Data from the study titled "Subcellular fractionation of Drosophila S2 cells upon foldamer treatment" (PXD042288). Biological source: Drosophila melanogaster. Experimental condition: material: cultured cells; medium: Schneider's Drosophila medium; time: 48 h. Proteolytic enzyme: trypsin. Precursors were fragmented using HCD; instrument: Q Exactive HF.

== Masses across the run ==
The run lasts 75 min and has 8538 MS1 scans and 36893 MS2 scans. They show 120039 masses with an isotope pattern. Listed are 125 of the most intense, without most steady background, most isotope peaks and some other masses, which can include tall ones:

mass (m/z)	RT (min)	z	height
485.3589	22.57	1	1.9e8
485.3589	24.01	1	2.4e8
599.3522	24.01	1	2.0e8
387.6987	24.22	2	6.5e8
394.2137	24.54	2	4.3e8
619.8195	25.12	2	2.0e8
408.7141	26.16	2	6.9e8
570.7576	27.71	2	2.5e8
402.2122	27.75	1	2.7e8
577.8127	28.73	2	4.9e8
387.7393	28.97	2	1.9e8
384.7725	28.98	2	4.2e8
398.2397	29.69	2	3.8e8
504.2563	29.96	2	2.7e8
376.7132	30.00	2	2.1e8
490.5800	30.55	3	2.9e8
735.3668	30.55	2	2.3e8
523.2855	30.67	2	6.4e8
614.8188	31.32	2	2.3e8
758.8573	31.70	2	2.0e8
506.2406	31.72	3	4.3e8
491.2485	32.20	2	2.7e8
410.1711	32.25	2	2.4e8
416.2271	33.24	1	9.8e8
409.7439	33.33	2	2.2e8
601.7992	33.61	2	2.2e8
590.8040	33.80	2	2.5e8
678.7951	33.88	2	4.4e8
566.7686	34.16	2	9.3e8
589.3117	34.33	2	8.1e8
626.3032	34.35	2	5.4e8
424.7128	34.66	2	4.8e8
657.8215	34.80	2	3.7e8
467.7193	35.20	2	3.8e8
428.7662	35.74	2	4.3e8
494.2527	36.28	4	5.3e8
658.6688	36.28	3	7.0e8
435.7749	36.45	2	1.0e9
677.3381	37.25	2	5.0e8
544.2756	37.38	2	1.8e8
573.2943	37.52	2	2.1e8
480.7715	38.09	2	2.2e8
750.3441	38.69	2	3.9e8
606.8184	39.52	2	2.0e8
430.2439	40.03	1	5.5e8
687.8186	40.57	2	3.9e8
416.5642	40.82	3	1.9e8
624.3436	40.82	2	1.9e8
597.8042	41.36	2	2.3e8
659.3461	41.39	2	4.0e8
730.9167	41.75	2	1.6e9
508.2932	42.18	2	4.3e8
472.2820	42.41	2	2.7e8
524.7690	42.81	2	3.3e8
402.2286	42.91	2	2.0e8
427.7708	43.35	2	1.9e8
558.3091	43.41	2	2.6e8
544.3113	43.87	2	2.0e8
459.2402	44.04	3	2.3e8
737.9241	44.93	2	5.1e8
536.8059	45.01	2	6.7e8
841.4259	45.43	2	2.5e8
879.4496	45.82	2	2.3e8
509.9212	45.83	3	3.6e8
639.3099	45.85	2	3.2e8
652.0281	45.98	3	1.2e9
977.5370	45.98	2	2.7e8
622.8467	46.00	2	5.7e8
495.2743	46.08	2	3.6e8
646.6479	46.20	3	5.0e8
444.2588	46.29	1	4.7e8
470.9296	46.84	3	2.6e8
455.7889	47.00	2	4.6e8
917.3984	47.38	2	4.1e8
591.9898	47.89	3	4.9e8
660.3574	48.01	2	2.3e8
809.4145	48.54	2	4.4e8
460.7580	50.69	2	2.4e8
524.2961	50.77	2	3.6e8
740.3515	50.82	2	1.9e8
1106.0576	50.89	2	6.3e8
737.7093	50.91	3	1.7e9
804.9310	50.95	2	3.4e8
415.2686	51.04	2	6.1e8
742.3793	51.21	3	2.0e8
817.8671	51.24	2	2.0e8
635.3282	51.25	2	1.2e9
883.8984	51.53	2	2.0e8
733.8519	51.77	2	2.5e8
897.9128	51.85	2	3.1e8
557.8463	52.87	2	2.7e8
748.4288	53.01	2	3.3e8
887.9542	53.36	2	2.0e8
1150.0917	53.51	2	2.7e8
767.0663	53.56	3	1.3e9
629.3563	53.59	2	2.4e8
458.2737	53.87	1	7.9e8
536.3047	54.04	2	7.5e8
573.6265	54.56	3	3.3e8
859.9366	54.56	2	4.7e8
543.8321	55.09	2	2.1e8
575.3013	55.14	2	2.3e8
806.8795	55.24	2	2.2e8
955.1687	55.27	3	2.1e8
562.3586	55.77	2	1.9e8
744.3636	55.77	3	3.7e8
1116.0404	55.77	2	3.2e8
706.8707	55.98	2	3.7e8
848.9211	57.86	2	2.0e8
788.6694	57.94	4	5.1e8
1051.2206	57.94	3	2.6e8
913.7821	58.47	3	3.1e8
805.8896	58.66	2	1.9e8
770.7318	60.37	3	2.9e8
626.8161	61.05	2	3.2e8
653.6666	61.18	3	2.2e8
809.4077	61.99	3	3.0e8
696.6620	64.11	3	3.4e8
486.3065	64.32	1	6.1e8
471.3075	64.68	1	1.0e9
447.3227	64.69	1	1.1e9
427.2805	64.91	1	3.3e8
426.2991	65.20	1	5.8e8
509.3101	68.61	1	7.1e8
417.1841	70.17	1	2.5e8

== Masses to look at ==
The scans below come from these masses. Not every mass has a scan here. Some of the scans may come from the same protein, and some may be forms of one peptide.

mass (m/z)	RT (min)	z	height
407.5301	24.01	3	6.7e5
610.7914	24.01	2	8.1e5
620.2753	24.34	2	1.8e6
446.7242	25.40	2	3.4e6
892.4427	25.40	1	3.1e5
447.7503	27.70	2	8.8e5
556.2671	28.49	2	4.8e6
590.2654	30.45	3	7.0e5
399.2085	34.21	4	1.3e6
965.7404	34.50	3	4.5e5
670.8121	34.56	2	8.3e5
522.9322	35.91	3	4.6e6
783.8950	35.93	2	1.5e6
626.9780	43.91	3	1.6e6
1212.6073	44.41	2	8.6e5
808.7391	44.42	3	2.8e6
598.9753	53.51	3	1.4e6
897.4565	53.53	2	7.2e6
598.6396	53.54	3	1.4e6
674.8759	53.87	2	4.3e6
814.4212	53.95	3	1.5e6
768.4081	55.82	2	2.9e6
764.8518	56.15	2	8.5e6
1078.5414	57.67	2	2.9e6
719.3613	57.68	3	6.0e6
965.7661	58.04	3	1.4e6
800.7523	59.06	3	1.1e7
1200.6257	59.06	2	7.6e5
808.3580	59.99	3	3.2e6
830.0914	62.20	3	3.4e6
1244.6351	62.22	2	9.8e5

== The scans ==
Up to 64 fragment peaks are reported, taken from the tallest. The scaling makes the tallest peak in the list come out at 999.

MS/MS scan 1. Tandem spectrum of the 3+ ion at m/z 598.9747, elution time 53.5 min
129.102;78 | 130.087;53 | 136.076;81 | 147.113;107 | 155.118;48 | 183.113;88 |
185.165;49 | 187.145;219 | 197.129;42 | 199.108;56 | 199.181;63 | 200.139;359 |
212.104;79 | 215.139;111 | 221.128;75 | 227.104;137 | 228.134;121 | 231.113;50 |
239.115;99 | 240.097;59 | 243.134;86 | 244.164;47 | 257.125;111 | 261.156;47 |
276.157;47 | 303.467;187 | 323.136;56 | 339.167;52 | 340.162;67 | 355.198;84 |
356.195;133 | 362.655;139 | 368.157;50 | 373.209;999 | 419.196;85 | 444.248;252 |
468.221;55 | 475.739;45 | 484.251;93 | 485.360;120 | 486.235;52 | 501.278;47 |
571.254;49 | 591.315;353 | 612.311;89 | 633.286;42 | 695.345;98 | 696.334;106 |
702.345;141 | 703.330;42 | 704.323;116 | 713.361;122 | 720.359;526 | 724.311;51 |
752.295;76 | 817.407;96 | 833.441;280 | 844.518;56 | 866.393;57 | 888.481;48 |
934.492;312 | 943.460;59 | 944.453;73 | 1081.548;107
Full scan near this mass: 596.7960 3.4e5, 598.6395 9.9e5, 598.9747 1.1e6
Leading candidate: NLQQQTFTIEFAPEK picked at isotope +1
Probability: 0.99
Protein: UV excision repair protein RAD23 (Rad23, Q9XZE0)
Fragment annotation:
| m/z | ion |
|---|---|
| 147.113 | y1 |
| 276.157 | y2 |
| 373.209 | y3 |
| 444.248 | y4 |
| 591.315 | y5 |
| 720.359 | y6 |
| 833.441 | y7 |
| 934.492 | y8 |
| 1081.548 | y9 |
| 228.134 | b2 |
| 356.195 | b3 |
| 484.251 | b4 |
| 612.311 | b5 |
| 713.361 | b6 |
| 129.102 | y1-H2O |
| 130.087 | y1-NH3 |
| 355.198 | y3-H2O |
| 702.345 | y6-H2O |
| 703.330 | y6-NH3 |
| 339.167 | b3-NH3 |
| 695.345 | b6-H2O |
| 696.334 | b6-NH3 |
| 943.460 | b8-H2O |
| 944.453 | b8-NH3 |
| 200.139 | a2 |
| 187.145 | int. TI-CO |
| 197.129 | int. TI-H2O |
| 199.108 | int. PE-CO |
| 215.139 | int. TI |
| 227.104 | int. PE |
| 243.134 | int. IE |
| 257.125 | int. QQ |
| 486.235 | int. QQQT |

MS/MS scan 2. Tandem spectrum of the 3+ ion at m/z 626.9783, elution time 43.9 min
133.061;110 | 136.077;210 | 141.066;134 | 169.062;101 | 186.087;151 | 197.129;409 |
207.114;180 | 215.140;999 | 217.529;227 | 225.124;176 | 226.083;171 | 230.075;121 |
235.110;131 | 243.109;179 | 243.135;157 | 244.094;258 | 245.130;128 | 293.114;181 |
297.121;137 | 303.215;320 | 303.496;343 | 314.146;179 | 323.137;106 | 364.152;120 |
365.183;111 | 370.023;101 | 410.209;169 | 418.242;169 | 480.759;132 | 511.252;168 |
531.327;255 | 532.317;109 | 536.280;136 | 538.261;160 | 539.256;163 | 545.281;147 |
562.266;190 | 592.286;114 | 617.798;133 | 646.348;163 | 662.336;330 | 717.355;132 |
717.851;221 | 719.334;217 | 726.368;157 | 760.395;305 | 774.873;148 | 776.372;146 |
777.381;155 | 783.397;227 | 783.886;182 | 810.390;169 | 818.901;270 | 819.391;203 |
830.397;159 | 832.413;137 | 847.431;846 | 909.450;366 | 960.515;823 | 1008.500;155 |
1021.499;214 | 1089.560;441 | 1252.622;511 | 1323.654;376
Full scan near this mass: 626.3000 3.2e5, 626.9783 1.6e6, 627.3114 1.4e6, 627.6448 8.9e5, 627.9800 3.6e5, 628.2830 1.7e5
Leading candidate: ELANQAYELSNDIDRK
Probability: 0.99
Protein: Calcium binding EF-hand protein (NUCB1, O16124)
Fragment annotation:
| m/z | ion |
|---|---|
| 303.215 | y2 |
| 418.242 | y3 |
| 531.327 | y4 |
| 646.348 | y5 |
| 760.395 | y6 |
| 847.431 | y7 |
| 960.515 | y8 |
| 480.759 | y8^2 |
| 1089.560 | y9 |
| 545.281 | y9^2 |
| 1252.622 | y10 |
| 1323.654 | y11 |
| 662.336 | y11^2 |
| 726.368 | y12^2 |
| 783.397 | y13^2 |
| 818.901 | y14^2 |
| 243.135 | b2 |
| 830.397 | y7-NH3 |
| 536.280 | y9-H2O^2 |
| 717.355 | y12-H2O^2 |
| 717.851 | y12-NH3^2 |
| 774.873 | y13-NH3^2 |
| 810.390 | y14-NH3^2 |
| 225.124 | b2-H2O |
| 410.209 | b4-H2O |
| 538.261 | b5-H2O |
| 539.256 | b5-NH3 |
| 215.140 | a2 |
| 186.087 | int. AN |
| 207.114 | int. AY-CO |
| 235.110 | int. AY |
| 243.109 | int. NQ |
| 293.114 | int. YE |
| 314.146 | int. ANQ |
| 364.152 | int. AYE |
| 136.077 | imm Y |

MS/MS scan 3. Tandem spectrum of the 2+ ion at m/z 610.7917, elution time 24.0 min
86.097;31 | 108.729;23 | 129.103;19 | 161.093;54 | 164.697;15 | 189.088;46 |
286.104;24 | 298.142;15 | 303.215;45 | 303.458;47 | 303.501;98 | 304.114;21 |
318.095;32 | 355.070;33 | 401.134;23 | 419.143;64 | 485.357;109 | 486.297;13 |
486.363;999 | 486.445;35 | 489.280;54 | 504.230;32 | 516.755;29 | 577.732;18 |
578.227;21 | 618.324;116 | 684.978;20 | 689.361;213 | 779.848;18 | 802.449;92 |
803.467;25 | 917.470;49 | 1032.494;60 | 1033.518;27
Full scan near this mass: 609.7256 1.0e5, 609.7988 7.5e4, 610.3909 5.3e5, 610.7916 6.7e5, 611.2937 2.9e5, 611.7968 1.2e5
Leading candidate: TSDDLAEADRK
Probability: 0.99
Protein: Calcium binding EF-hand protein (NUCB1, O16124)
Fragment annotation:
| m/z | ion |
|---|---|
| 303.215 | y2 |
| 489.280 | y4 |
| 618.324 | y5 |
| 689.361 | y6 |
| 802.449 | y7 |
| 917.470 | y8 |
| 1032.494 | y9 |
| 516.755 | y9^2 |
| 189.088 | b2 |
| 304.114 | b3 |
| 419.143 | b4 |
| 129.103 | y1-H2O |
| 286.104 | b3-H2O |
| 401.134 | b4-H2O |
| 161.093 | a2 |
| 318.095 | int. SDD |
| 86.097 | imm L/I |

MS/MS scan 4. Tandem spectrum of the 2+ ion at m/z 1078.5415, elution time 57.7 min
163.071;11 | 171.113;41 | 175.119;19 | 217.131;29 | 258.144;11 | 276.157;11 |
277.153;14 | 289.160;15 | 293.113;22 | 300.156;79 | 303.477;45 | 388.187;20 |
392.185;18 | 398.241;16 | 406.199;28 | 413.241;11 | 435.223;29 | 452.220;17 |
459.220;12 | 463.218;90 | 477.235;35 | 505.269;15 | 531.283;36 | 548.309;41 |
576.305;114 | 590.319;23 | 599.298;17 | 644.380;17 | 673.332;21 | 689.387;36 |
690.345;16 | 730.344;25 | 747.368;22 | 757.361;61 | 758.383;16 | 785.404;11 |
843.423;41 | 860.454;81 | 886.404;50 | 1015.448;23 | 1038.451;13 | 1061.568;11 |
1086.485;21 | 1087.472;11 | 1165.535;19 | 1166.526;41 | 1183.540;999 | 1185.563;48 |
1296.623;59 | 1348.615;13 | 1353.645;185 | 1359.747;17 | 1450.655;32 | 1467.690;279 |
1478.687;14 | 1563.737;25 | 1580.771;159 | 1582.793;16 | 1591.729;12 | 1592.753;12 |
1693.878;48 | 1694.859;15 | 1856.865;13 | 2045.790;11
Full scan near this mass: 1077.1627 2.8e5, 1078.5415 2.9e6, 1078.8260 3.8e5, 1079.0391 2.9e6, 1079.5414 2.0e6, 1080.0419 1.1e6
Leading candidate: AVEYLINGIPAEEGTFYNR
Probability: 0.99
Protein: UV excision repair protein RAD23 (Rad23, Q9XZE0)
Fragment annotation:
| m/z | ion |
|---|---|
| 175.119 | y1 |
| 289.160 | y2 |
| 599.298 | y4 |
| 757.361 | y6 |
| 886.404 | y7 |
| 1015.448 | y8 |
| 1086.485 | y9 |
| 1183.540 | y10 |
| 1296.623 | y11 |
| 1353.645 | y12 |
| 1467.690 | y13 |
| 1580.771 | y14 |
| 171.113 | b2 |
| 300.156 | b3 |
| 463.218 | b4 |
| 576.305 | b5 |
| 689.387 | b6 |
| 860.454 | b8 |
| 1165.535 | y10-H2O |
| 1450.655 | y13-NH3 |
| 1563.737 | y14-NH3 |
| 843.423 | b8-NH3 |
| 435.223 | a4 |
| 548.309 | a5 |
| 277.153 | int. YL |
| 293.113 | int. EY |
| 388.187 | int. EYL-H2O |
| 392.185 | int. VEY |
| 398.241 | int. LING |
| 406.199 | int. EYL |
| 505.269 | int. VEYL |

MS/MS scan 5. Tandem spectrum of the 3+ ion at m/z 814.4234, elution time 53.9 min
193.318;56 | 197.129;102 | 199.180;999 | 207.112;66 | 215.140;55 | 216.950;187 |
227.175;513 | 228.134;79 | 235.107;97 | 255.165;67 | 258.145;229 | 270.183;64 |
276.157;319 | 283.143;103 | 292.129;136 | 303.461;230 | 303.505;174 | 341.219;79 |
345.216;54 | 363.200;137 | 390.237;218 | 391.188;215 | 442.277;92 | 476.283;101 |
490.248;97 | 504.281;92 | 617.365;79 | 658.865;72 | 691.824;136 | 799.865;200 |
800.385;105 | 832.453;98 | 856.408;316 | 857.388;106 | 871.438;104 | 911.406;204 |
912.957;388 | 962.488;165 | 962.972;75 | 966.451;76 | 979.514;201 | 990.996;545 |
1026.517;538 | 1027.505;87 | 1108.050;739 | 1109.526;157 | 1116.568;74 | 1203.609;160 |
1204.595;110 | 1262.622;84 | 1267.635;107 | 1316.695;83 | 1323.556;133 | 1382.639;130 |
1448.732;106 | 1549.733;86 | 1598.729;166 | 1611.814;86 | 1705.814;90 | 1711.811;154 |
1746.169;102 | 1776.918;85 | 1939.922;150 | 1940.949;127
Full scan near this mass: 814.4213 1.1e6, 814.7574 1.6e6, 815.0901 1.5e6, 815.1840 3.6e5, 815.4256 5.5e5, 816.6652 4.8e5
Leading candidate: LIYAGVILTDDRTVGSYNVDEK
Probability: 0.99
Protein: UV excision repair protein RAD23 (Rad23, Q9XZE0)
Fragment annotation:
| m/z | ion |
|---|---|
| 276.157 | y2 |
| 391.188 | y3 |
| 490.248 | y4 |
| 911.406 | y8 |
| 1267.635 | y11 |
| 1382.639 | y12 |
| 691.824 | y12^2 |
| 1598.729 | y14 |
| 799.865 | y14^2 |
| 1711.811 | y15 |
| 856.408 | y15^2 |
| 912.957 | y16^2 |
| 962.488 | y17^2 |
| 990.996 | y18^2 |
| 1026.517 | y19^2 |
| 1108.050 | y20^2 |
| 227.175 | b2 |
| 390.237 | b3 |
| 617.365 | b6 |
| 258.145 | y2-H2O |
| 199.180 | a2 |
| 197.129 | int. LT-H2O |
| 207.112 | int. YA-CO |
| 215.140 | int. LT |
| 228.134 | int. AGV |
| 235.107 | int. YA |
| 270.183 | int. GVI |
| 292.129 | int. YAG |
| 341.219 | int. AGVI |

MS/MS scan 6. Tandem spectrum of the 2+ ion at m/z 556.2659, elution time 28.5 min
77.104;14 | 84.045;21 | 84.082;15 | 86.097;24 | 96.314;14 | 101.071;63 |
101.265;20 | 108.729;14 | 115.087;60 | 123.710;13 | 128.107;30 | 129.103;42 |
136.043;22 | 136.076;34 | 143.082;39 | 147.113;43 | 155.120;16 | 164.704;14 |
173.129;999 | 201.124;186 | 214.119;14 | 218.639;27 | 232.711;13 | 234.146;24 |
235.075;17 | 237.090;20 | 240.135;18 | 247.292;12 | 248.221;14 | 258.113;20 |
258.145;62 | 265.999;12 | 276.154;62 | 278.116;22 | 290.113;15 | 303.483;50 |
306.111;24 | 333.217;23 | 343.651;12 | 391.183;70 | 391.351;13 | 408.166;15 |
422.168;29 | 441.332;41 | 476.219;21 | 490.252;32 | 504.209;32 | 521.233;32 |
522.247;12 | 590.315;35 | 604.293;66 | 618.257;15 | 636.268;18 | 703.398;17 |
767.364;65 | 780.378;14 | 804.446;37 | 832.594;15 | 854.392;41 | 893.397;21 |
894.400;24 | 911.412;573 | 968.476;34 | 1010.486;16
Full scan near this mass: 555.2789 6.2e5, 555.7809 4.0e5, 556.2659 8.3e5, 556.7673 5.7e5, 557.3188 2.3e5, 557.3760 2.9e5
Against scan 5, this peptide measures about 1329.73 Da lighter. The peaks in common include scan 5's y2, y3, y4 and y8.
Leading candidate: TVGSYNVDEK
Probability: 0.99
Protein: UV excision repair protein RAD23 (Rad23, Q9XZE0)
Fragment annotation:
| m/z | ion |
|---|---|
| 147.113 | y1 |
| 276.154 | y2 |
| 391.183 | y3 |
| 490.252 | y4 |
| 604.293 | y5 |
| 767.364 | y6 |
| 854.392 | y7 |
| 911.412 | y8 |
| 1010.486 | y9 |
| 201.124 | b2 |
| 258.145 | b3 |
| 129.103 | y1-H2O |
| 893.397 | y8-H2O |
| 240.135 | b3-H2O |
| 173.129 | a2 |
| 214.119 | int. NV |
| 278.116 | int. YN |
| 422.168 | int. GSYN |
| 84.045 | imm E-H2O |
| 84.082 | imm K-NH3 |
| 136.076 | imm Y |
| 894.400 | y8-H2O+i |

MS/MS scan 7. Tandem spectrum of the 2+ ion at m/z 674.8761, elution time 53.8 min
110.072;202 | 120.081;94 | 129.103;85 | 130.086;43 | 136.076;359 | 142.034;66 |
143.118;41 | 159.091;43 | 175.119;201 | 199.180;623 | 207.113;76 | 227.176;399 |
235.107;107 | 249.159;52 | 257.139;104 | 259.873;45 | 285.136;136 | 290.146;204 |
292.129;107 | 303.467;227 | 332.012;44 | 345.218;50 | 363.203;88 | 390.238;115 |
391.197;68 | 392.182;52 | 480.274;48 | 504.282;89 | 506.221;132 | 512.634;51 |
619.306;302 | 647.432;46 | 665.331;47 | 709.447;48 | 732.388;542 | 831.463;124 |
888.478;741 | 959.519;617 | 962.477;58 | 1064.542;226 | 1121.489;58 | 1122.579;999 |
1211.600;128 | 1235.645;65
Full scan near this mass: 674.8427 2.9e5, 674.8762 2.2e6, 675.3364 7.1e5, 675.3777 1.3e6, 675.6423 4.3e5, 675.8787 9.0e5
Relative to scan 5, the neutral mass is about 1092.51 Da lighter. The peaks in common include scan 5's b2 and b3. Shifted by that mass: that scan's y11 to 175.119 (y1 here), y14 to 506.221 (y4 here), y15 to 619.306 (y5 here).
Leading candidate: LIYAGVILTDDR
Probability: 0.99
Protein: UV excision repair protein RAD23 (Rad23, Q9XZE0)
Fragment annotation:
| m/z | ion |
|---|---|
| 175.119 | y1 |
| 290.146 | y2 |
| 506.221 | y4 |
| 619.306 | y5 |
| 732.388 | y6 |
| 831.463 | y7 |
| 888.478 | y8 |
| 959.519 | y9 |
| 1122.579 | y10 |
| 227.176 | b2 |
| 390.238 | b3 |
| 199.180 | a2 |
| 207.113 | int. YA-CO |
| 235.107 | int. YA |
| 292.129 | int. YAG |
| 391.197 | int. YAGV |
| 136.076 | imm Y |

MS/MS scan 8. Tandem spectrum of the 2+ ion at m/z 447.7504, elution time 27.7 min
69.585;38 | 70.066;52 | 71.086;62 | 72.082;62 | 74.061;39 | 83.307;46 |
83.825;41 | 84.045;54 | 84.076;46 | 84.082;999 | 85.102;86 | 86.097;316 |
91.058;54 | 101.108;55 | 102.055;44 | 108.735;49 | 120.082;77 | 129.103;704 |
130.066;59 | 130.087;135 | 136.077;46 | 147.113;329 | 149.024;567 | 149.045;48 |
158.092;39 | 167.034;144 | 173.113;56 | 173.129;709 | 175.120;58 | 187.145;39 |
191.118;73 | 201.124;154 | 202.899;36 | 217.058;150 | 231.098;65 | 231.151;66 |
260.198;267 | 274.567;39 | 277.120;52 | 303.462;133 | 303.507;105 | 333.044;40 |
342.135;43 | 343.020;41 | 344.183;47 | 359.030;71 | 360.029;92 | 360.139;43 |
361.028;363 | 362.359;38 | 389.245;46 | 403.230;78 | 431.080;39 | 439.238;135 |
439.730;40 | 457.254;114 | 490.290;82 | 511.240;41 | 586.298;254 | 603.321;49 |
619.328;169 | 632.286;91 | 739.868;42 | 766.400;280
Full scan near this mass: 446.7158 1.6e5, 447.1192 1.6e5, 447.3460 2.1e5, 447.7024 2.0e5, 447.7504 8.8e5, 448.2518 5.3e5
Leading candidate: KFETELK
Probability: 0.99
Protein: Calcium binding EF-hand protein (NUCB1, O16124)
Fragment annotation:
| m/z | ion |
|---|---|
| 147.113 | y1 |
| 260.198 | y2 |
| 389.245 | y3 |
| 490.290 | y4 |
| 619.328 | y5 |
| 766.400 | y6 |
| 129.103 | y1-H2O |
| 130.087 | y1-NH3 |
| 101.108 | a1 |
| 439.238 | prec-NH3^2 |
| 344.183 | int. TEL |
| 360.139 | int. ETE |
| 74.061 | imm T |
| 84.045 | imm E-H2O |
| 84.082 | imm K-NH3 |
| 86.097 | imm L/I |
| 102.055 | imm E |
| 120.082 | imm F |

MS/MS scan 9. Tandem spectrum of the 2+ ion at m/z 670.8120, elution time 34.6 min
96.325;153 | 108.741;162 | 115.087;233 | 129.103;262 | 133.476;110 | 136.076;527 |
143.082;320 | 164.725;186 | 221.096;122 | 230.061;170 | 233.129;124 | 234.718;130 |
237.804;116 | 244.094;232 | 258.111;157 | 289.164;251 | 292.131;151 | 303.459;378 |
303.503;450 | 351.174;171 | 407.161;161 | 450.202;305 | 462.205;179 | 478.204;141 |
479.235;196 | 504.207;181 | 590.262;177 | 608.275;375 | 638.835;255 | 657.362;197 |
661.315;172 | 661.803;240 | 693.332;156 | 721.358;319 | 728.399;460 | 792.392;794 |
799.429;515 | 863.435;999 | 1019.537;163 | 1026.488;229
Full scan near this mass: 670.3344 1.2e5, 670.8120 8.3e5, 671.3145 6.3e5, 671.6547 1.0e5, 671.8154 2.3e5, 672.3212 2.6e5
Leading candidate: AADGYAALEQM[Oxidation]GK
Probability: 0.99
Protein: RE04130p (Dmel\CG15739, Q9VYT0)
Fragment annotation:
| m/z | ion |
|---|---|
| 351.174 | y3 |
| 479.235 | y4 |
| 608.275 | y5 |
| 721.358 | y6 |
| 792.392 | y7 |
| 863.435 | y8 |
| 1026.488 | y9 |
| 143.082 | b2 |
| 258.111 | b3 |
| 478.204 | b5 |
| 129.103 | y1-H2O |
| 462.205 | y4-NH3 |
| 590.262 | y5-H2O |
| 657.362 | y6-CH4SO |
| 728.399 | y7-CH4SO |
| 115.087 | a2 |
| 450.202 | a5 |
| 661.803 | prec-H2O^2 |
| 221.096 | int. GY |
| 244.094 | int. ADG |
| 292.131 | int. GYA |
| 407.161 | int. ADGY |
| 136.076 | imm Y |

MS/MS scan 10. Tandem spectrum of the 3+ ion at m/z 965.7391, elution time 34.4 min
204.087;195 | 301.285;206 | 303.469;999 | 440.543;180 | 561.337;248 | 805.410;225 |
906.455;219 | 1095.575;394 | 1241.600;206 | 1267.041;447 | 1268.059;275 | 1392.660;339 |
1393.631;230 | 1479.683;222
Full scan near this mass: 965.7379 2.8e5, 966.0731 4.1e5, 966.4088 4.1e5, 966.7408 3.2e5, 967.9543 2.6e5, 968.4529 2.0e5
Leading candidate: QSM[+15.9949]PC[+58.0055]EEANHTNSPSSTNTEDSVLSR
Probability: 0.60
Protein: UV excision repair protein RAD23 (Rad23, Q9XZE0), if the peptide is right
Fragment annotation:
| m/z | ion |
|---|---|
| 561.337 | y5 |
| 805.410 | y7 |
| 906.455 | y8 |
| 1392.660 | y13 |
| 1479.683 | y14 |
| 1267.041 | y23^2 |

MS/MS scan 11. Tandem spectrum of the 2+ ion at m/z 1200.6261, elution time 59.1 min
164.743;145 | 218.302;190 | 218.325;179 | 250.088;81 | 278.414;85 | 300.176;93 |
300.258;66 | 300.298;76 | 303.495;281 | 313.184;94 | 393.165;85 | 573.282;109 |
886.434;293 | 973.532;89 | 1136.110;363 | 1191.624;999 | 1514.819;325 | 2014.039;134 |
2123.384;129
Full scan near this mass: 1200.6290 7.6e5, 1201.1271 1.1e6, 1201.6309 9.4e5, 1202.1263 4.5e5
Leading candidate: ETRPLSSDELIGELAQASLQSR
Probability: 0.60
Protein: UV excision repair protein RAD23 (Rad23, Q9XZE0), if the peptide is right
Fragment annotation:
| m/z | ion |
|---|---|
| 973.532 | y9 |
| 1514.819 | y14 |
| 2014.039 | y19 |
| 1136.110 | y21^2 |
| 886.434 | b8 |
| 1191.624 | prec-H2O^2 |

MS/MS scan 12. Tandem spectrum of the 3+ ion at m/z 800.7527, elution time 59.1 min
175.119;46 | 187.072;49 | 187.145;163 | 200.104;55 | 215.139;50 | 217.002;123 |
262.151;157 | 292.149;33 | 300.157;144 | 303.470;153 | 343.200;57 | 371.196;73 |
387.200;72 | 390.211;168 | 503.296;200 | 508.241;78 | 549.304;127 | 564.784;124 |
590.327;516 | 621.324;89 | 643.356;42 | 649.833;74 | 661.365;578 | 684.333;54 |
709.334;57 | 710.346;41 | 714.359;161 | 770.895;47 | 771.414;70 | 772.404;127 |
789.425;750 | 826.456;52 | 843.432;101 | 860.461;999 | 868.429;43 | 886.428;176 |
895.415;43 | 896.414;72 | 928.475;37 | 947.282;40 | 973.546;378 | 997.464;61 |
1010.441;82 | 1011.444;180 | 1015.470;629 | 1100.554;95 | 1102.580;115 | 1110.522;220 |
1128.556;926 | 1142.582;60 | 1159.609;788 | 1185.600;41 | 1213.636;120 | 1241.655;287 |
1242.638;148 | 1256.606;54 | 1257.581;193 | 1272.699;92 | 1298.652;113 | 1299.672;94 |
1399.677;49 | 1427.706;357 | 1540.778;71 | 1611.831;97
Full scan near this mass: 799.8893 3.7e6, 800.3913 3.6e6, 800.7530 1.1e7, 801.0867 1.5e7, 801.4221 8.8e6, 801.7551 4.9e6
Leading candidate: ETRPLSSDELIGELAQASLQSR
Probability: 0.99
Protein: UV excision repair protein RAD23 (Rad23, Q9XZE0)
Fragment annotation:
| m/z | ion |
|---|---|
| 175.119 | y1 |
| 262.151 | y2 |
| 390.211 | y3 |
| 503.296 | y4 |
| 590.327 | y5 |
| 661.365 | y6 |
| 789.425 | y7 |
| 860.461 | y8 |
| 973.546 | y9 |
| 1102.580 | y10 |
| 1159.609 | y11 |
| 1272.699 | y12 |
| 387.200 | b3 |
| 886.428 | b8 |
| 1015.470 | b9 |
| 508.241 | b9^2 |
| 1128.556 | b10 |
| 564.784 | b10^2 |
| 1241.655 | b11 |
| 621.324 | b11^2 |
| 1298.652 | b12 |
| 649.833 | b12^2 |
| 1427.706 | b13 |
| 714.359 | b13^2 |
| 1540.778 | b14 |
| 770.895 | b14^2 |
| 1611.831 | b15 |
| 643.356 | y6-H2O |
| 772.404 | y7-NH3 |
| 843.432 | y8-NH3 |
| 1142.582 | y11-NH3 |
| 868.429 | b8-H2O |
| 997.464 | b9-H2O |
| 1100.554 | a10 |
| 187.072 | int. GE |
| 200.104 | int. AQ |
| 300.157 | int. IGE |
| 371.196 | int. GELA |

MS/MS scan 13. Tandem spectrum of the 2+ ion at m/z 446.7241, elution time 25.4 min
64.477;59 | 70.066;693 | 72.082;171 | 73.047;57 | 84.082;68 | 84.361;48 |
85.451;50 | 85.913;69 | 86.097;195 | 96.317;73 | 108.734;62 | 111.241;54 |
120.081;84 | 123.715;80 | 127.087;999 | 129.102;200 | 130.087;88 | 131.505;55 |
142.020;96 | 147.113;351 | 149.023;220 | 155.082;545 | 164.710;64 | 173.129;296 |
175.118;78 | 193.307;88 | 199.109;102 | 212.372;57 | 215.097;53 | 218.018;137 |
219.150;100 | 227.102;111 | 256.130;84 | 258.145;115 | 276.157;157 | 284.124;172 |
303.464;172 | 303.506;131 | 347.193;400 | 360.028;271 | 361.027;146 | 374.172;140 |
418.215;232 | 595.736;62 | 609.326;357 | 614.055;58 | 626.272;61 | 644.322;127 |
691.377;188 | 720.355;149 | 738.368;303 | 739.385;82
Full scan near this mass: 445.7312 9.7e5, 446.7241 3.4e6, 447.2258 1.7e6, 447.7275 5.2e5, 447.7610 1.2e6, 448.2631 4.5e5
Leading candidate: GPEYVAEK
Probability: 0.99
Protein: UV excision repair protein RAD23 (Rad23, Q9XZE0)
Fragment annotation:
| m/z | ion |
|---|---|
| 147.113 | y1 |
| 276.157 | y2 |
| 347.193 | y3 |
| 609.326 | y5 |
| 738.368 | y6 |
| 418.215 | y7^2 |
| 155.082 | b2 |
| 284.124 | b3 |
| 129.102 | y1-H2O |
| 130.087 | y1-NH3 |
| 258.145 | y2-H2O |
| 720.355 | y6-H2O |
| 127.087 | a2 |
| 256.130 | a3 |
| 199.109 | int. PE-CO |
| 227.102 | int. PE |
| 70.066 | imm P |
| 72.082 | imm V |
| 84.082 | imm K-NH3 |

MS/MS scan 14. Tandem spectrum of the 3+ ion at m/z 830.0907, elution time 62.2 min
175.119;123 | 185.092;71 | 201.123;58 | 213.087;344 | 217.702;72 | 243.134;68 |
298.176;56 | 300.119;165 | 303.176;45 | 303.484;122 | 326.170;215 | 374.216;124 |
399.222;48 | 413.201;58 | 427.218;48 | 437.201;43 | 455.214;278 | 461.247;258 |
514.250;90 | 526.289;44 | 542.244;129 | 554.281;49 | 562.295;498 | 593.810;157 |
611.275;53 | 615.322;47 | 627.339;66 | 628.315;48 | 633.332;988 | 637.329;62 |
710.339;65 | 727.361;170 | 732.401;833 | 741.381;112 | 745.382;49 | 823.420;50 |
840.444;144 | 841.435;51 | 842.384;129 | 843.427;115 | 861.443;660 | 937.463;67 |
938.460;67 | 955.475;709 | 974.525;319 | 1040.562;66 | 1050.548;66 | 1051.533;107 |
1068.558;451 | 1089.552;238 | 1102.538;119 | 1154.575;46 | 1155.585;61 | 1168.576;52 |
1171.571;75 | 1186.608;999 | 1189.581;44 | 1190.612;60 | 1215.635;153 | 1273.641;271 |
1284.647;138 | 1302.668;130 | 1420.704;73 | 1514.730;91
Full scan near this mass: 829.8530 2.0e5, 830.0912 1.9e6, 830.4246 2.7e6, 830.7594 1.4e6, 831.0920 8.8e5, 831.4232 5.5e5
Leading candidate: IPSTLDNVDLFSPDLEVATSAQR
Probability: 0.99
Protein: UV excision repair protein RAD23 (Rad23, Q9XZE0)
Fragment annotation:
| m/z | ion |
|---|---|
| 175.119 | y1 |
| 303.176 | y2 |
| 374.216 | y3 |
| 461.247 | y4 |
| 562.295 | y5 |
| 633.332 | y6 |
| 732.401 | y7 |
| 861.443 | y8 |
| 974.525 | y9 |
| 1089.552 | y10 |
| 1186.608 | y11 |
| 593.810 | y11^2 |
| 1273.641 | y12 |
| 637.329 | y12^2 |
| 1420.704 | y13 |
| 298.176 | b3 |
| 399.222 | b4 |
| 627.339 | b6 |
| 741.381 | b7 |
| 840.444 | b8 |
| 955.475 | b9 |
| 1068.558 | b10 |
| 1215.635 | b11 |
| 1302.668 | b12 |
| 1514.730 | b14 |
| 615.322 | y6-H2O |
| 843.427 | y8-H2O |
| 628.315 | y12-H2O^2 |
| 823.420 | b8-NH3 |
| 937.463 | b9-H2O |
| 938.460 | b9-NH3 |
| 1050.548 | b10-H2O |
| 1051.533 | b10-NH3 |
| 1284.647 | b12-H2O |
| 1040.562 | a10 |
| 185.092 | int. PS |
| 213.087 | int. PD |
| 243.134 | int. LE |
| 300.119 | int. SPD |
| 326.170 | int. PDL |
| 413.201 | int. SPDL |
| 455.214 | int. PDLE |
| 514.250 | int. PSTLD |
| 554.281 | int. PDLEV |

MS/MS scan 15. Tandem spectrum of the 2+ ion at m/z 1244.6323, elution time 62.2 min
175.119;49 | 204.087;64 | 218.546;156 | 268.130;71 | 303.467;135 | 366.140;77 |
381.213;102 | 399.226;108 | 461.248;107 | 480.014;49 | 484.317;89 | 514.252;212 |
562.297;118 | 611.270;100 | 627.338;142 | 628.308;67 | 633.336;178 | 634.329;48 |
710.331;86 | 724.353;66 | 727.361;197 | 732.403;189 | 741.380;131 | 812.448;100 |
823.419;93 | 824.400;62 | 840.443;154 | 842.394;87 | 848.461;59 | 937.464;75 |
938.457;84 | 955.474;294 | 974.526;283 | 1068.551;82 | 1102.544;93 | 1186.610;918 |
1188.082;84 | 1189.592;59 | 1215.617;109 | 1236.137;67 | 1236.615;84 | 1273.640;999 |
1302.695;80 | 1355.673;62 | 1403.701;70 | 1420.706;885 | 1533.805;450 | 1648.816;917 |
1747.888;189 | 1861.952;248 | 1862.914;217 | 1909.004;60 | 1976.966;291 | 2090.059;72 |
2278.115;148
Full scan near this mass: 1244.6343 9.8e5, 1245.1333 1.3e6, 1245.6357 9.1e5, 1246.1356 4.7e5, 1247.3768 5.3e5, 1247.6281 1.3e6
Same neutral mass as scan 14, in a different charge state and at about the same time. The peaks in common include scan 14's y4, y5, y6, y7, y9, y11, y12 and y13.
Leading candidate: IPSTLDNVDLFSPDLEVATSAQR
Probability: 0.99
Protein: UV excision repair protein RAD23 (Rad23, Q9XZE0)
Fragment annotation:
| m/z | ion |
|---|---|
| 175.119 | y1 |
| 461.248 | y4 |
| 562.297 | y5 |
| 633.336 | y6 |
| 732.403 | y7 |
| 974.526 | y9 |
| 1186.610 | y11 |
| 1273.640 | y12 |
| 1420.706 | y13 |
| 1533.805 | y14 |
| 1648.816 | y15 |
| 1747.888 | y16 |
| 1861.952 | y17 |
| 1976.966 | y18 |
| 2090.059 | y19 |
| 2278.115 | y21 |
| 1188.082 | y22^2 |
| 399.226 | b4 |
| 627.338 | b6 |
| 741.380 | b7 |
| 840.443 | b8 |
| 955.474 | b9 |
| 1068.551 | b10 |
| 1215.617 | b11 |
| 628.308 | y12-H2O^2 |
| 1403.701 | y13-NH3 |
| 381.213 | b4-H2O |
| 724.353 | b7-NH3 |
| 823.419 | b8-NH3 |
| 937.464 | b9-H2O |
| 938.457 | b9-NH3 |
| 1236.137 | prec-NH3^2 |
| 514.252 | int. PSTLD |

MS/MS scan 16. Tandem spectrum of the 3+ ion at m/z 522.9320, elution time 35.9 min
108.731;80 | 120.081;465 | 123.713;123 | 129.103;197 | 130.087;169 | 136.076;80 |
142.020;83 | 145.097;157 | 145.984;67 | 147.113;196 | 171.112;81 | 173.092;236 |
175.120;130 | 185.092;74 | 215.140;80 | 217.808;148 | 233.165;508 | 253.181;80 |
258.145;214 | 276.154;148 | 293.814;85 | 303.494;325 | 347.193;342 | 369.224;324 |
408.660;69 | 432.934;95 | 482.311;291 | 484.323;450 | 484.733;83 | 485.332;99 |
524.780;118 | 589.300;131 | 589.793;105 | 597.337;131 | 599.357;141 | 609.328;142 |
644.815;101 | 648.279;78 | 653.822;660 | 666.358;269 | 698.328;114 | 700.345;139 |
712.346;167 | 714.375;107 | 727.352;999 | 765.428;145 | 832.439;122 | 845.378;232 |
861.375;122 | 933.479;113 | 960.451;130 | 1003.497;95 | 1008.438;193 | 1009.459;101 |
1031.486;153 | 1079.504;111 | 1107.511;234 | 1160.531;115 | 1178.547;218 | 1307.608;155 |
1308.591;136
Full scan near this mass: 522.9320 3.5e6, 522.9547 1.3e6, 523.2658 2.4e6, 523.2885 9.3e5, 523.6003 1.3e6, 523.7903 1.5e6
Against scan 13, this peptide measures about 674.34 Da heavier. Shared peaks include that scan's y1, y2, y3 and y5.
Leading candidate: IFEERGPEYVAEK
Probability: 0.99
Protein: UV excision repair protein RAD23 (Rad23, Q9XZE0)
Fragment annotation:
| m/z | ion |
|---|---|
| 147.113 | y1 |
| 276.154 | y2 |
| 347.193 | y3 |
| 609.328 | y5 |
| 524.780 | y9^2 |
| 589.300 | y10^2 |
| 653.822 | y11^2 |
| 727.352 | y12^2 |
| 129.103 | y1-H2O |
| 130.087 | y1-NH3 |
| 258.145 | y2-H2O |
| 644.815 | y11-H2O^2 |
| 233.165 | a2 |
| 120.081 | imm F |
| 136.076 | imm Y |

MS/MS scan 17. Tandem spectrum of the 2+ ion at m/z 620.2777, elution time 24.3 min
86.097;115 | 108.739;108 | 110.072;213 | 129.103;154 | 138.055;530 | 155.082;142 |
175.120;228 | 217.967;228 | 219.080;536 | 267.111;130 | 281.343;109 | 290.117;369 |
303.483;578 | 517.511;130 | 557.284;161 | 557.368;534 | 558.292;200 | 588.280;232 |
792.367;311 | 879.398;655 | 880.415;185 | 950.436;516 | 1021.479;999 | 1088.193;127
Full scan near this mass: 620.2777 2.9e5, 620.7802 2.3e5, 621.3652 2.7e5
Leading candidate: AM[Oxidation]AASYNNPER
Probability: 0.99
Protein: UV excision repair protein RAD23 (Rad23, Q9XZE0)
Fragment annotation:
| m/z | ion |
|---|---|
| 175.120 | y1 |
| 792.367 | y6 |
| 879.398 | y7 |
| 950.436 | y8 |
| 1021.479 | y9 |
| 219.080 | b2 |
| 290.117 | b3 |
| 155.082 | b2-CH4SO |
| 588.280 | prec-CH4SO^2 |

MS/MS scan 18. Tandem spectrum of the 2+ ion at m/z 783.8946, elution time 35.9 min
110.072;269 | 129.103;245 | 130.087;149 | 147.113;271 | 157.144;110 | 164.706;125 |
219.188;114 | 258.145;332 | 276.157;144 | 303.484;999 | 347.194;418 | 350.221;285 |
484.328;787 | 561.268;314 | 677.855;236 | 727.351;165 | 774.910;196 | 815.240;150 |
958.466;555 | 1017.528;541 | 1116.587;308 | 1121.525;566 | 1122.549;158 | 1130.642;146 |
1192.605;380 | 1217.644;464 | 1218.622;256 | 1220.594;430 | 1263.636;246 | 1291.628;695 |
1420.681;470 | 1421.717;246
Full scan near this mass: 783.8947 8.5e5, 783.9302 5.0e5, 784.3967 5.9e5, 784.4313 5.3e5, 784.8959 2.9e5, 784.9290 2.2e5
Same neutral mass as scan 16, at another charge and at about the same time. Recurring here: scan 16's y1, y2, y3 and y12^2.
Leading candidate: IFEERGPEYVAEK
Probability: 0.99
Protein: UV excision repair protein RAD23 (Rad23, Q9XZE0)
Fragment annotation:
| m/z | ion |
|---|---|
| 147.113 | y1 |
| 276.157 | y2 |
| 347.194 | y3 |
| 727.351 | y12^2 |
| 958.466 | b8 |
| 1121.525 | b9 |
| 561.268 | b9^2 |
| 1220.594 | b10 |
| 1291.628 | b11 |
| 1420.681 | b12 |
| 129.103 | y1-H2O |
| 130.087 | y1-NH3 |
| 258.145 | y2-H2O |
| 1192.605 | a10 |
| 1263.636 | a11 |
Probably mixed in: IVHTVTTTDDPVIR (2+), giving b3 350.221, y4 484.328, y9 1017.528, y10 1116.587, y11 1217.644

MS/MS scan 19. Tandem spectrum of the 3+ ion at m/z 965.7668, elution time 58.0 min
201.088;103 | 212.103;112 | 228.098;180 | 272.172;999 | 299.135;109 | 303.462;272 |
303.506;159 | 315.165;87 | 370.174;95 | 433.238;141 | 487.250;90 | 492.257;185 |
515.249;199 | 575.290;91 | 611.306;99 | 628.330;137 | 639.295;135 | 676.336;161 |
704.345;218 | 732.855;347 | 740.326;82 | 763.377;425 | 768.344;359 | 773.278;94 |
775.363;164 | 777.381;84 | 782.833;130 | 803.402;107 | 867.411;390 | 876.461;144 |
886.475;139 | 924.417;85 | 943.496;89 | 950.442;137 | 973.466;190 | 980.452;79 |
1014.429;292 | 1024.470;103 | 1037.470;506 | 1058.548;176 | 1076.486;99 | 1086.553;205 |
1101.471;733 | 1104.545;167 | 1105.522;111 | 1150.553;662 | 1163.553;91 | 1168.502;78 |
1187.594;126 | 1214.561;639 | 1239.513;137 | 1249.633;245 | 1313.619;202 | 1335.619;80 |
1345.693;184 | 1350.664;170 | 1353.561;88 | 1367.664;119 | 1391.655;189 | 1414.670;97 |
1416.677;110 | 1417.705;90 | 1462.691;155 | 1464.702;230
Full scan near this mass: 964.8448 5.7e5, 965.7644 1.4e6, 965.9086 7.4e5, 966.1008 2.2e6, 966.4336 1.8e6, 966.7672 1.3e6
Leading candidate: AESNLLM[Oxidation]GDEYNQTVLSMVEM[Dioxidation]GYPR
Probability: 0.50
Other possibilities: AESNLLM[Oxidation]GDEYNQTVLSM[Dioxidation]VEMGYPR (0.35)
Too few site-determining ions to place the modification firmly.
Protein: UV excision repair protein RAD23 (Rad23, Q9XZE0)
Fragment annotation (first sequence):
| m/z | ion |
|---|---|
| 272.172 | y2 |
| 492.257 | y4 |
| 1014.429 | y8 |
| 1101.471 | y9 |
| 1214.561 | y10 |
| 1313.619 | y11 |
| 1414.670 | y12 |
| 201.088 | b2 |
| 515.249 | b5 |
| 628.330 | b6 |
| 775.363 | b7 |
| 1239.513 | b11 |
| 1353.561 | b12 |
| 611.306 | b6-NH3 |
| 487.250 | a5 |
| 315.165 | int. SNL |

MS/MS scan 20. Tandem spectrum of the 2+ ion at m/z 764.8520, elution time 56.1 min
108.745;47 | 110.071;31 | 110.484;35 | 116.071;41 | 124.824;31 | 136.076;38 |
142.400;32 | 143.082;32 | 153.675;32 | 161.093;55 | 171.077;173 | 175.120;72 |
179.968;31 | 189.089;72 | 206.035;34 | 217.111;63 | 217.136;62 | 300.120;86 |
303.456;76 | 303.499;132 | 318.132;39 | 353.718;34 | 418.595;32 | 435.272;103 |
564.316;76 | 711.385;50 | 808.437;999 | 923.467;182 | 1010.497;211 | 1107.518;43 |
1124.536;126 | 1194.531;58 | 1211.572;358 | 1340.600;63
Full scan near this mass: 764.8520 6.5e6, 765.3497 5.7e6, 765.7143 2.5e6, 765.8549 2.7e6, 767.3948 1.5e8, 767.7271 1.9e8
Leading candidate: STESNSDPFEFLR
Probability: 0.99
Protein: UV excision repair protein RAD23 (Rad23, Q9XZE0)
Fragment annotation:
| m/z | ion |
|---|---|
| 175.120 | y1 |
| 435.272 | y3 |
| 564.316 | y4 |
| 711.385 | y5 |
| 808.437 | y6 |
| 923.467 | y7 |
| 1010.497 | y8 |
| 1124.536 | y9 |
| 1211.572 | y10 |
| 189.089 | b2 |
| 318.132 | b3 |
| 1107.518 | y9-NH3 |
| 171.077 | b2-H2O |
| 300.120 | b3-H2O |
| 161.093 | a2 |

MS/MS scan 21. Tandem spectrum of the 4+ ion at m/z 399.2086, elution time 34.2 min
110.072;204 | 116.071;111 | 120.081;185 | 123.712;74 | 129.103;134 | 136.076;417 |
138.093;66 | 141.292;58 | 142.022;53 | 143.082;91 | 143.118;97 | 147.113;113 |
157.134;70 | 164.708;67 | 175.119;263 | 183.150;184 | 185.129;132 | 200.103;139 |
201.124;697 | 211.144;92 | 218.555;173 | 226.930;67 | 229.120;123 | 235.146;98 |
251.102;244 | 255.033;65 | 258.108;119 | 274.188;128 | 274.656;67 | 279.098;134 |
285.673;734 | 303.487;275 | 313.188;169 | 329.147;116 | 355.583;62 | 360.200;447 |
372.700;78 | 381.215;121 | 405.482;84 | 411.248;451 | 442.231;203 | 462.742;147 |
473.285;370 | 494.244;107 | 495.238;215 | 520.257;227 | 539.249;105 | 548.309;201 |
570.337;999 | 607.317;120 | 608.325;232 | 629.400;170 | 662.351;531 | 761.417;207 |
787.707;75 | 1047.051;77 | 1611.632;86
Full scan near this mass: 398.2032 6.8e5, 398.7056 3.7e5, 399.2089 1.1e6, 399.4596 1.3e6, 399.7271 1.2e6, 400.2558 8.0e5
Leading candidate: IAQELDYVNHHVR
Probability: 0.99
Protein: Calcium binding EF-hand protein (NUCB1, O16124)
Fragment annotation:
| m/z | ion |
|---|---|
| 175.119 | y1 |
| 274.188 | y2 |
| 411.248 | y3 |
| 548.309 | y4 |
| 274.656 | y4^2 |
| 662.351 | y5 |
| 761.417 | y6 |
| 381.215 | y6^2 |
| 462.742 | y7^2 |
| 520.257 | y8^2 |
| 494.244 | y12^3 |
| 185.129 | b2 |
| 313.188 | b3 |
| 442.231 | b4 |
| 372.700 | y6-NH3^2 |
| 157.134 | a2 |
| 329.147 | int. AQE |
| 110.072 | imm H |
| 136.076 | imm Y |

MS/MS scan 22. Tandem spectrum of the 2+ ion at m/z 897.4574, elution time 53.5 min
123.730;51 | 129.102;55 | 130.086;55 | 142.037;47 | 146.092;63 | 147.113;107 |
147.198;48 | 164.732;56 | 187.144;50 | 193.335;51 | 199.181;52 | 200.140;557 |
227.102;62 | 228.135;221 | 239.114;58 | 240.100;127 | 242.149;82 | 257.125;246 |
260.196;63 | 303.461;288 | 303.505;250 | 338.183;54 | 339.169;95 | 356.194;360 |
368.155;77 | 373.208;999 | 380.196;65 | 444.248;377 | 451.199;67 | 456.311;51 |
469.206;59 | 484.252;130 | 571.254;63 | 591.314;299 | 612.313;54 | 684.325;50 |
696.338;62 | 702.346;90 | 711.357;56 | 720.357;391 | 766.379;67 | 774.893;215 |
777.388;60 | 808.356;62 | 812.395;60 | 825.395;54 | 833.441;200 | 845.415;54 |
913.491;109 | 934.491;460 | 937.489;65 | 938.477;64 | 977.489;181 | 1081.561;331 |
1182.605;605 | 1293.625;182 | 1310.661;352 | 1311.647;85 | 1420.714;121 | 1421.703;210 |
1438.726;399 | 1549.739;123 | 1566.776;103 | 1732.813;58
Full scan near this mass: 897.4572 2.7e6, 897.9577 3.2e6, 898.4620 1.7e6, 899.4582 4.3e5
Leading candidate: NLQQQTFTIEFAPEK
Probability: 0.99
Protein: UV excision repair protein RAD23 (Rad23, Q9XZE0)
Fragment annotation:
| m/z | ion |
|---|---|
| 147.113 | y1 |
| 373.208 | y3 |
| 444.248 | y4 |
| 591.314 | y5 |
| 720.357 | y6 |
| 833.441 | y7 |
| 934.491 | y8 |
| 1081.561 | y9 |
| 1182.605 | y10 |
| 1310.661 | y11 |
| 1438.726 | y12 |
| 1566.776 | y13 |
| 228.135 | b2 |
| 356.194 | b3 |
| 484.252 | b4 |
| 612.313 | b5 |
| 1421.703 | b12 |
| 129.102 | y1-H2O |
| 130.086 | y1-NH3 |
| 702.346 | y6-H2O |
| 1420.714 | y12-H2O |
| 711.357 | y12-NH3^2 |
| 774.893 | y13-H2O^2 |
| 338.183 | b3-H2O |
| 339.169 | b3-NH3 |
| 696.338 | b6-NH3 |
| 200.140 | a2 |
| 227.102 | int. PE |
| 242.149 | int. LQ |
| 257.125 | int. QQ |

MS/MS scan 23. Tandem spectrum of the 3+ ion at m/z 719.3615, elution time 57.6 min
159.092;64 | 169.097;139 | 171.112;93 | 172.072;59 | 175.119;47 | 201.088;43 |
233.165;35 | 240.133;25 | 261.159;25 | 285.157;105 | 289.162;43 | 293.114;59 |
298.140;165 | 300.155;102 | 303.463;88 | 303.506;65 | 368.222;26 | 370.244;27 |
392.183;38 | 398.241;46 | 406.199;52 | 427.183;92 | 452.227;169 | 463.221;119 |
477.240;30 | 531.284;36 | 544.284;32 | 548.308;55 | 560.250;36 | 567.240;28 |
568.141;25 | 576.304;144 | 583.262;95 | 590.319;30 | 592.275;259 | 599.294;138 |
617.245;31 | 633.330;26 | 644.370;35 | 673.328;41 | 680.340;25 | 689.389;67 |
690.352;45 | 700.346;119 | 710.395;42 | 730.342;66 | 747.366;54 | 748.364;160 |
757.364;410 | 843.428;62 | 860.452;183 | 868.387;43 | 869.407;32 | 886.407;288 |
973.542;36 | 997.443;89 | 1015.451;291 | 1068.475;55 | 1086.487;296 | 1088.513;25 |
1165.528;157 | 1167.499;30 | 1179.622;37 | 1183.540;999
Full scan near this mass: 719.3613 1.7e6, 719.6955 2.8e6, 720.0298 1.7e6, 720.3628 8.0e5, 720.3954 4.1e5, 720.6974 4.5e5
Same neutral mass as scan 4, in a different charge state and at about the same time. Shared peaks include that scan's y1, y2, y4, y6, y7, y8, y9 and y10.
Leading candidate: AVEYLINGIPAEEGTFYNR
Probability: 0.99
Protein: UV excision repair protein RAD23 (Rad23, Q9XZE0)
Fragment annotation:
| m/z | ion |
|---|---|
| 175.119 | y1 |
| 289.162 | y2 |
| 452.227 | y3 |
| 599.294 | y4 |
| 700.346 | y5 |
| 757.364 | y6 |
| 886.407 | y7 |
| 1015.451 | y8 |
| 1086.487 | y9 |
| 1183.540 | y10 |
| 592.275 | y10^2 |
| 171.112 | b2 |
| 300.155 | b3 |
| 463.221 | b4 |
| 576.304 | b5 |
| 689.389 | b6 |
| 860.452 | b8 |
| 973.542 | b9 |
| 997.443 | y8-H2O |
| 1068.475 | y9-H2O |
| 1165.528 | y10-H2O |
| 583.262 | y10-H2O^2 |
| 843.428 | b8-NH3 |
| 548.308 | a5 |
| 169.097 | int. PA |
| 172.072 | int. NG |
| 201.088 | int. AE |
| 285.157 | int. ING |
| 293.114 | int. EY |
| 298.140 | int. PAE |
| 392.183 | int. VEY |
| 398.241 | int. LING |
| 406.199 | int. EYL |
| 427.183 | int. PAEE |

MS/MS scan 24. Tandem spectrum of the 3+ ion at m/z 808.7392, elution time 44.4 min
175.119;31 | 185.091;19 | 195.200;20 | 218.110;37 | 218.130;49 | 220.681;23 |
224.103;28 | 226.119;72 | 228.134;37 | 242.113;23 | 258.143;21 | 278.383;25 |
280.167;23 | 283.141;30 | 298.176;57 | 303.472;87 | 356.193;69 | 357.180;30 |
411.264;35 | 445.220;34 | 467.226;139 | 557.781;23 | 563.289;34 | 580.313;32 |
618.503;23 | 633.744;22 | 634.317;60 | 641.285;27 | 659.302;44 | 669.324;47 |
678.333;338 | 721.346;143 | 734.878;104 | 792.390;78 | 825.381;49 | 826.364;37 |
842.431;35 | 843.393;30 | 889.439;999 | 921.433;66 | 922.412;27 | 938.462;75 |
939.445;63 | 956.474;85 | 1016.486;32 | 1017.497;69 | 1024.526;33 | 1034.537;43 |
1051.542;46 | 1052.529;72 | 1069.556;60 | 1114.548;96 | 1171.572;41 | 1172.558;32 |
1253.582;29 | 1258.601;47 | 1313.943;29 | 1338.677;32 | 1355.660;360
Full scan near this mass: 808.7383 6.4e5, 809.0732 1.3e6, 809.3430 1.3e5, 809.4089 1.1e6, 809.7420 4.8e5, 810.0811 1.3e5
Leading candidate: LNESTNPSLIPSGPQPASATSAER
Probability: 0.99
Protein: UV excision repair protein RAD23 (Rad23, Q9XZE0)
Fragment annotation:
| m/z | ion |
|---|---|
| 175.119 | y1 |
| 563.289 | y5 |
| 634.317 | y6 |
| 721.346 | y7 |
| 792.390 | y8 |
| 889.439 | y9 |
| 445.220 | y9^2 |
| 1017.497 | y10 |
| 1114.548 | y11 |
| 557.781 | y11^2 |
| 1171.572 | y12 |
| 1258.601 | y13 |
| 1355.660 | y14 |
| 678.333 | y14^2 |
| 734.878 | y15^2 |
| 1034.537 | y21^2 |
| 228.134 | b2 |
| 357.180 | b3 |
| 659.302 | b6 |
| 843.393 | b8 |
| 956.474 | b9 |
| 1069.556 | b10 |
| 669.324 | y14-H2O^2 |
| 641.285 | b6-H2O |
| 825.381 | b8-H2O |
| 826.364 | b8-NH3 |
| 938.462 | b9-H2O |
| 939.445 | b9-NH3 |
| 1051.542 | b10-H2O |
| 1052.529 | b10-NH3 |
| 185.091 | int. PS |
| 224.103 | int. PSG-H2O |
| 226.119 | int. PQ |
| 242.113 | int. PSG |
| 280.167 | int. PSL-H2O |
| 283.141 | int. GPQ |
| 298.176 | int. PSL |
| 411.264 | int. PSLI |
| 467.226 | int. PSGPQ |

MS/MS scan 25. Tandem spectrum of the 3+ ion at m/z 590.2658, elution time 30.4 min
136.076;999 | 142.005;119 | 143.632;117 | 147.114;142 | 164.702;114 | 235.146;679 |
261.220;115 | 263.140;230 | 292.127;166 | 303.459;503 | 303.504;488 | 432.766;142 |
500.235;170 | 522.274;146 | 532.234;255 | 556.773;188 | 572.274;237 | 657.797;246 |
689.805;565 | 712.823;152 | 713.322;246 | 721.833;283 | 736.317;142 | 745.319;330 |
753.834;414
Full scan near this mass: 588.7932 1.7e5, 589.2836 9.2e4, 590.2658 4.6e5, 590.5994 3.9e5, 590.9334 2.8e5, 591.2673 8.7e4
Leading candidate: VYQSDLPEDDM[Oxidation]RER
Probability: 0.60
Protein: Calcium binding EF-hand protein (NUCB1, O16124), if the peptide is right
Fragment annotation:
| m/z | ion |
|---|---|
| 532.234 | y8^2 |
| 689.805 | y11^2 |
| 753.834 | y12^2 |
| 263.140 | b2 |
| 657.797 | y11-CH4SO^2 |
| 721.833 | y12-CH4SO^2 |
| 745.319 | y12-NH3^2 |
| 235.146 | a2 |
| 292.127 | int. YQ |
| 136.076 | imm Y |

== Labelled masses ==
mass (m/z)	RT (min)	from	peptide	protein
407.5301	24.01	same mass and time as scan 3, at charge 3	TSDDLAEADRK	NUCB1
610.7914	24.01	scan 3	TSDDLAEADRK	NUCB1
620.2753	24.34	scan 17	AM[Oxidation]AASYNNPER	Rad23
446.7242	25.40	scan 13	GPEYVAEK	Rad23
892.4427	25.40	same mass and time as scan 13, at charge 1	GPEYVAEK	Rad23
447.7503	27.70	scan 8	KFETELK	NUCB1
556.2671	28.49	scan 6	TVGSYNVDEK	Rad23
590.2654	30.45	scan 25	VYQSDLPEDDM[Oxidation]RER (uncertain)	NUCB1, if the peptide is right
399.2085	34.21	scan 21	IAQELDYVNHHVR	NUCB1
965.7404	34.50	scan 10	QSM[+15.9949]PC[+58.0055]EEANHTNSPSSTNTEDSVLSR (uncertain)	Rad23, if the peptide is right
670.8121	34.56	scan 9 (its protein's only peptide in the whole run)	AADGYAALEQM[Oxidation]GK	RE04130p (Q9VYT0) (rests on one peptide)
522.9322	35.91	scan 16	IFEERGPEYVAEK	Rad23
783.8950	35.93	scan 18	IFEERGPEYVAEK	Rad23
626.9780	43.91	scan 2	ELANQAYELSNDIDRK	NUCB1
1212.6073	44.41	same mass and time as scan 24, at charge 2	LNESTNPSLIPSGPQPASATSAER	Rad23
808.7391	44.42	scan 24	LNESTNPSLIPSGPQPASATSAER	Rad23
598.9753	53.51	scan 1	NLQQQTFTIEFAPEK picked at isotope +1	Rad23
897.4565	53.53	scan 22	NLQQQTFTIEFAPEK	Rad23
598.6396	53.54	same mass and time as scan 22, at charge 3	NLQQQTFTIEFAPEK	Rad23
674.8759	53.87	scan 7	LIYAGVILTDDR	Rad23
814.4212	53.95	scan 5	LIYAGVILTDDRTVGSYNVDEK	Rad23
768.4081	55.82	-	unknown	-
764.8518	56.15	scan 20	STESNSDPFEFLR	Rad23
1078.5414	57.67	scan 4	AVEYLINGIPAEEGTFYNR	Rad23
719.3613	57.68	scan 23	AVEYLINGIPAEEGTFYNR	Rad23
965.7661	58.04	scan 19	AESNLLM[Oxidation]GDEYNQTVLSMVEM[Dioxidation]GYPR (site uncertain)	Rad23
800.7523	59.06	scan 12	ETRPLSSDELIGELAQASLQSR	Rad23
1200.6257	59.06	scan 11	ETRPLSSDELIGELAQASLQSR (uncertain)	Rad23, if the peptide is right
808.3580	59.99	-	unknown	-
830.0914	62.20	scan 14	IPSTLDNVDLFSPDLEVATSAQR	Rad23
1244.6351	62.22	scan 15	IPSTLDNVDLFSPDLEVATSAQR	Rad23

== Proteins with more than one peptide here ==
- Scans 1, 4, 5, 6, 7, 12, 13, 14, 15, 16, 17, 18, 19, 20, 22, 23 and 24: 13 peptides of UV excision repair protein RAD23 (Rad23, Q9XZE0). These scans cover residues 7-21, 30-42, 45-66, 127-173, 179-245 and 315-337 of its 414 residues. Scans 10 and 11 may belong here too.
- Scans 2, 3, 8 and 21: 4 peptides of Calcium binding EF-hand protein (NUCB1, O16124). These scans cover residues 85-97, 113-128, 156-166 and 196-202 of its 569 residues. Scan 25 may belong here too.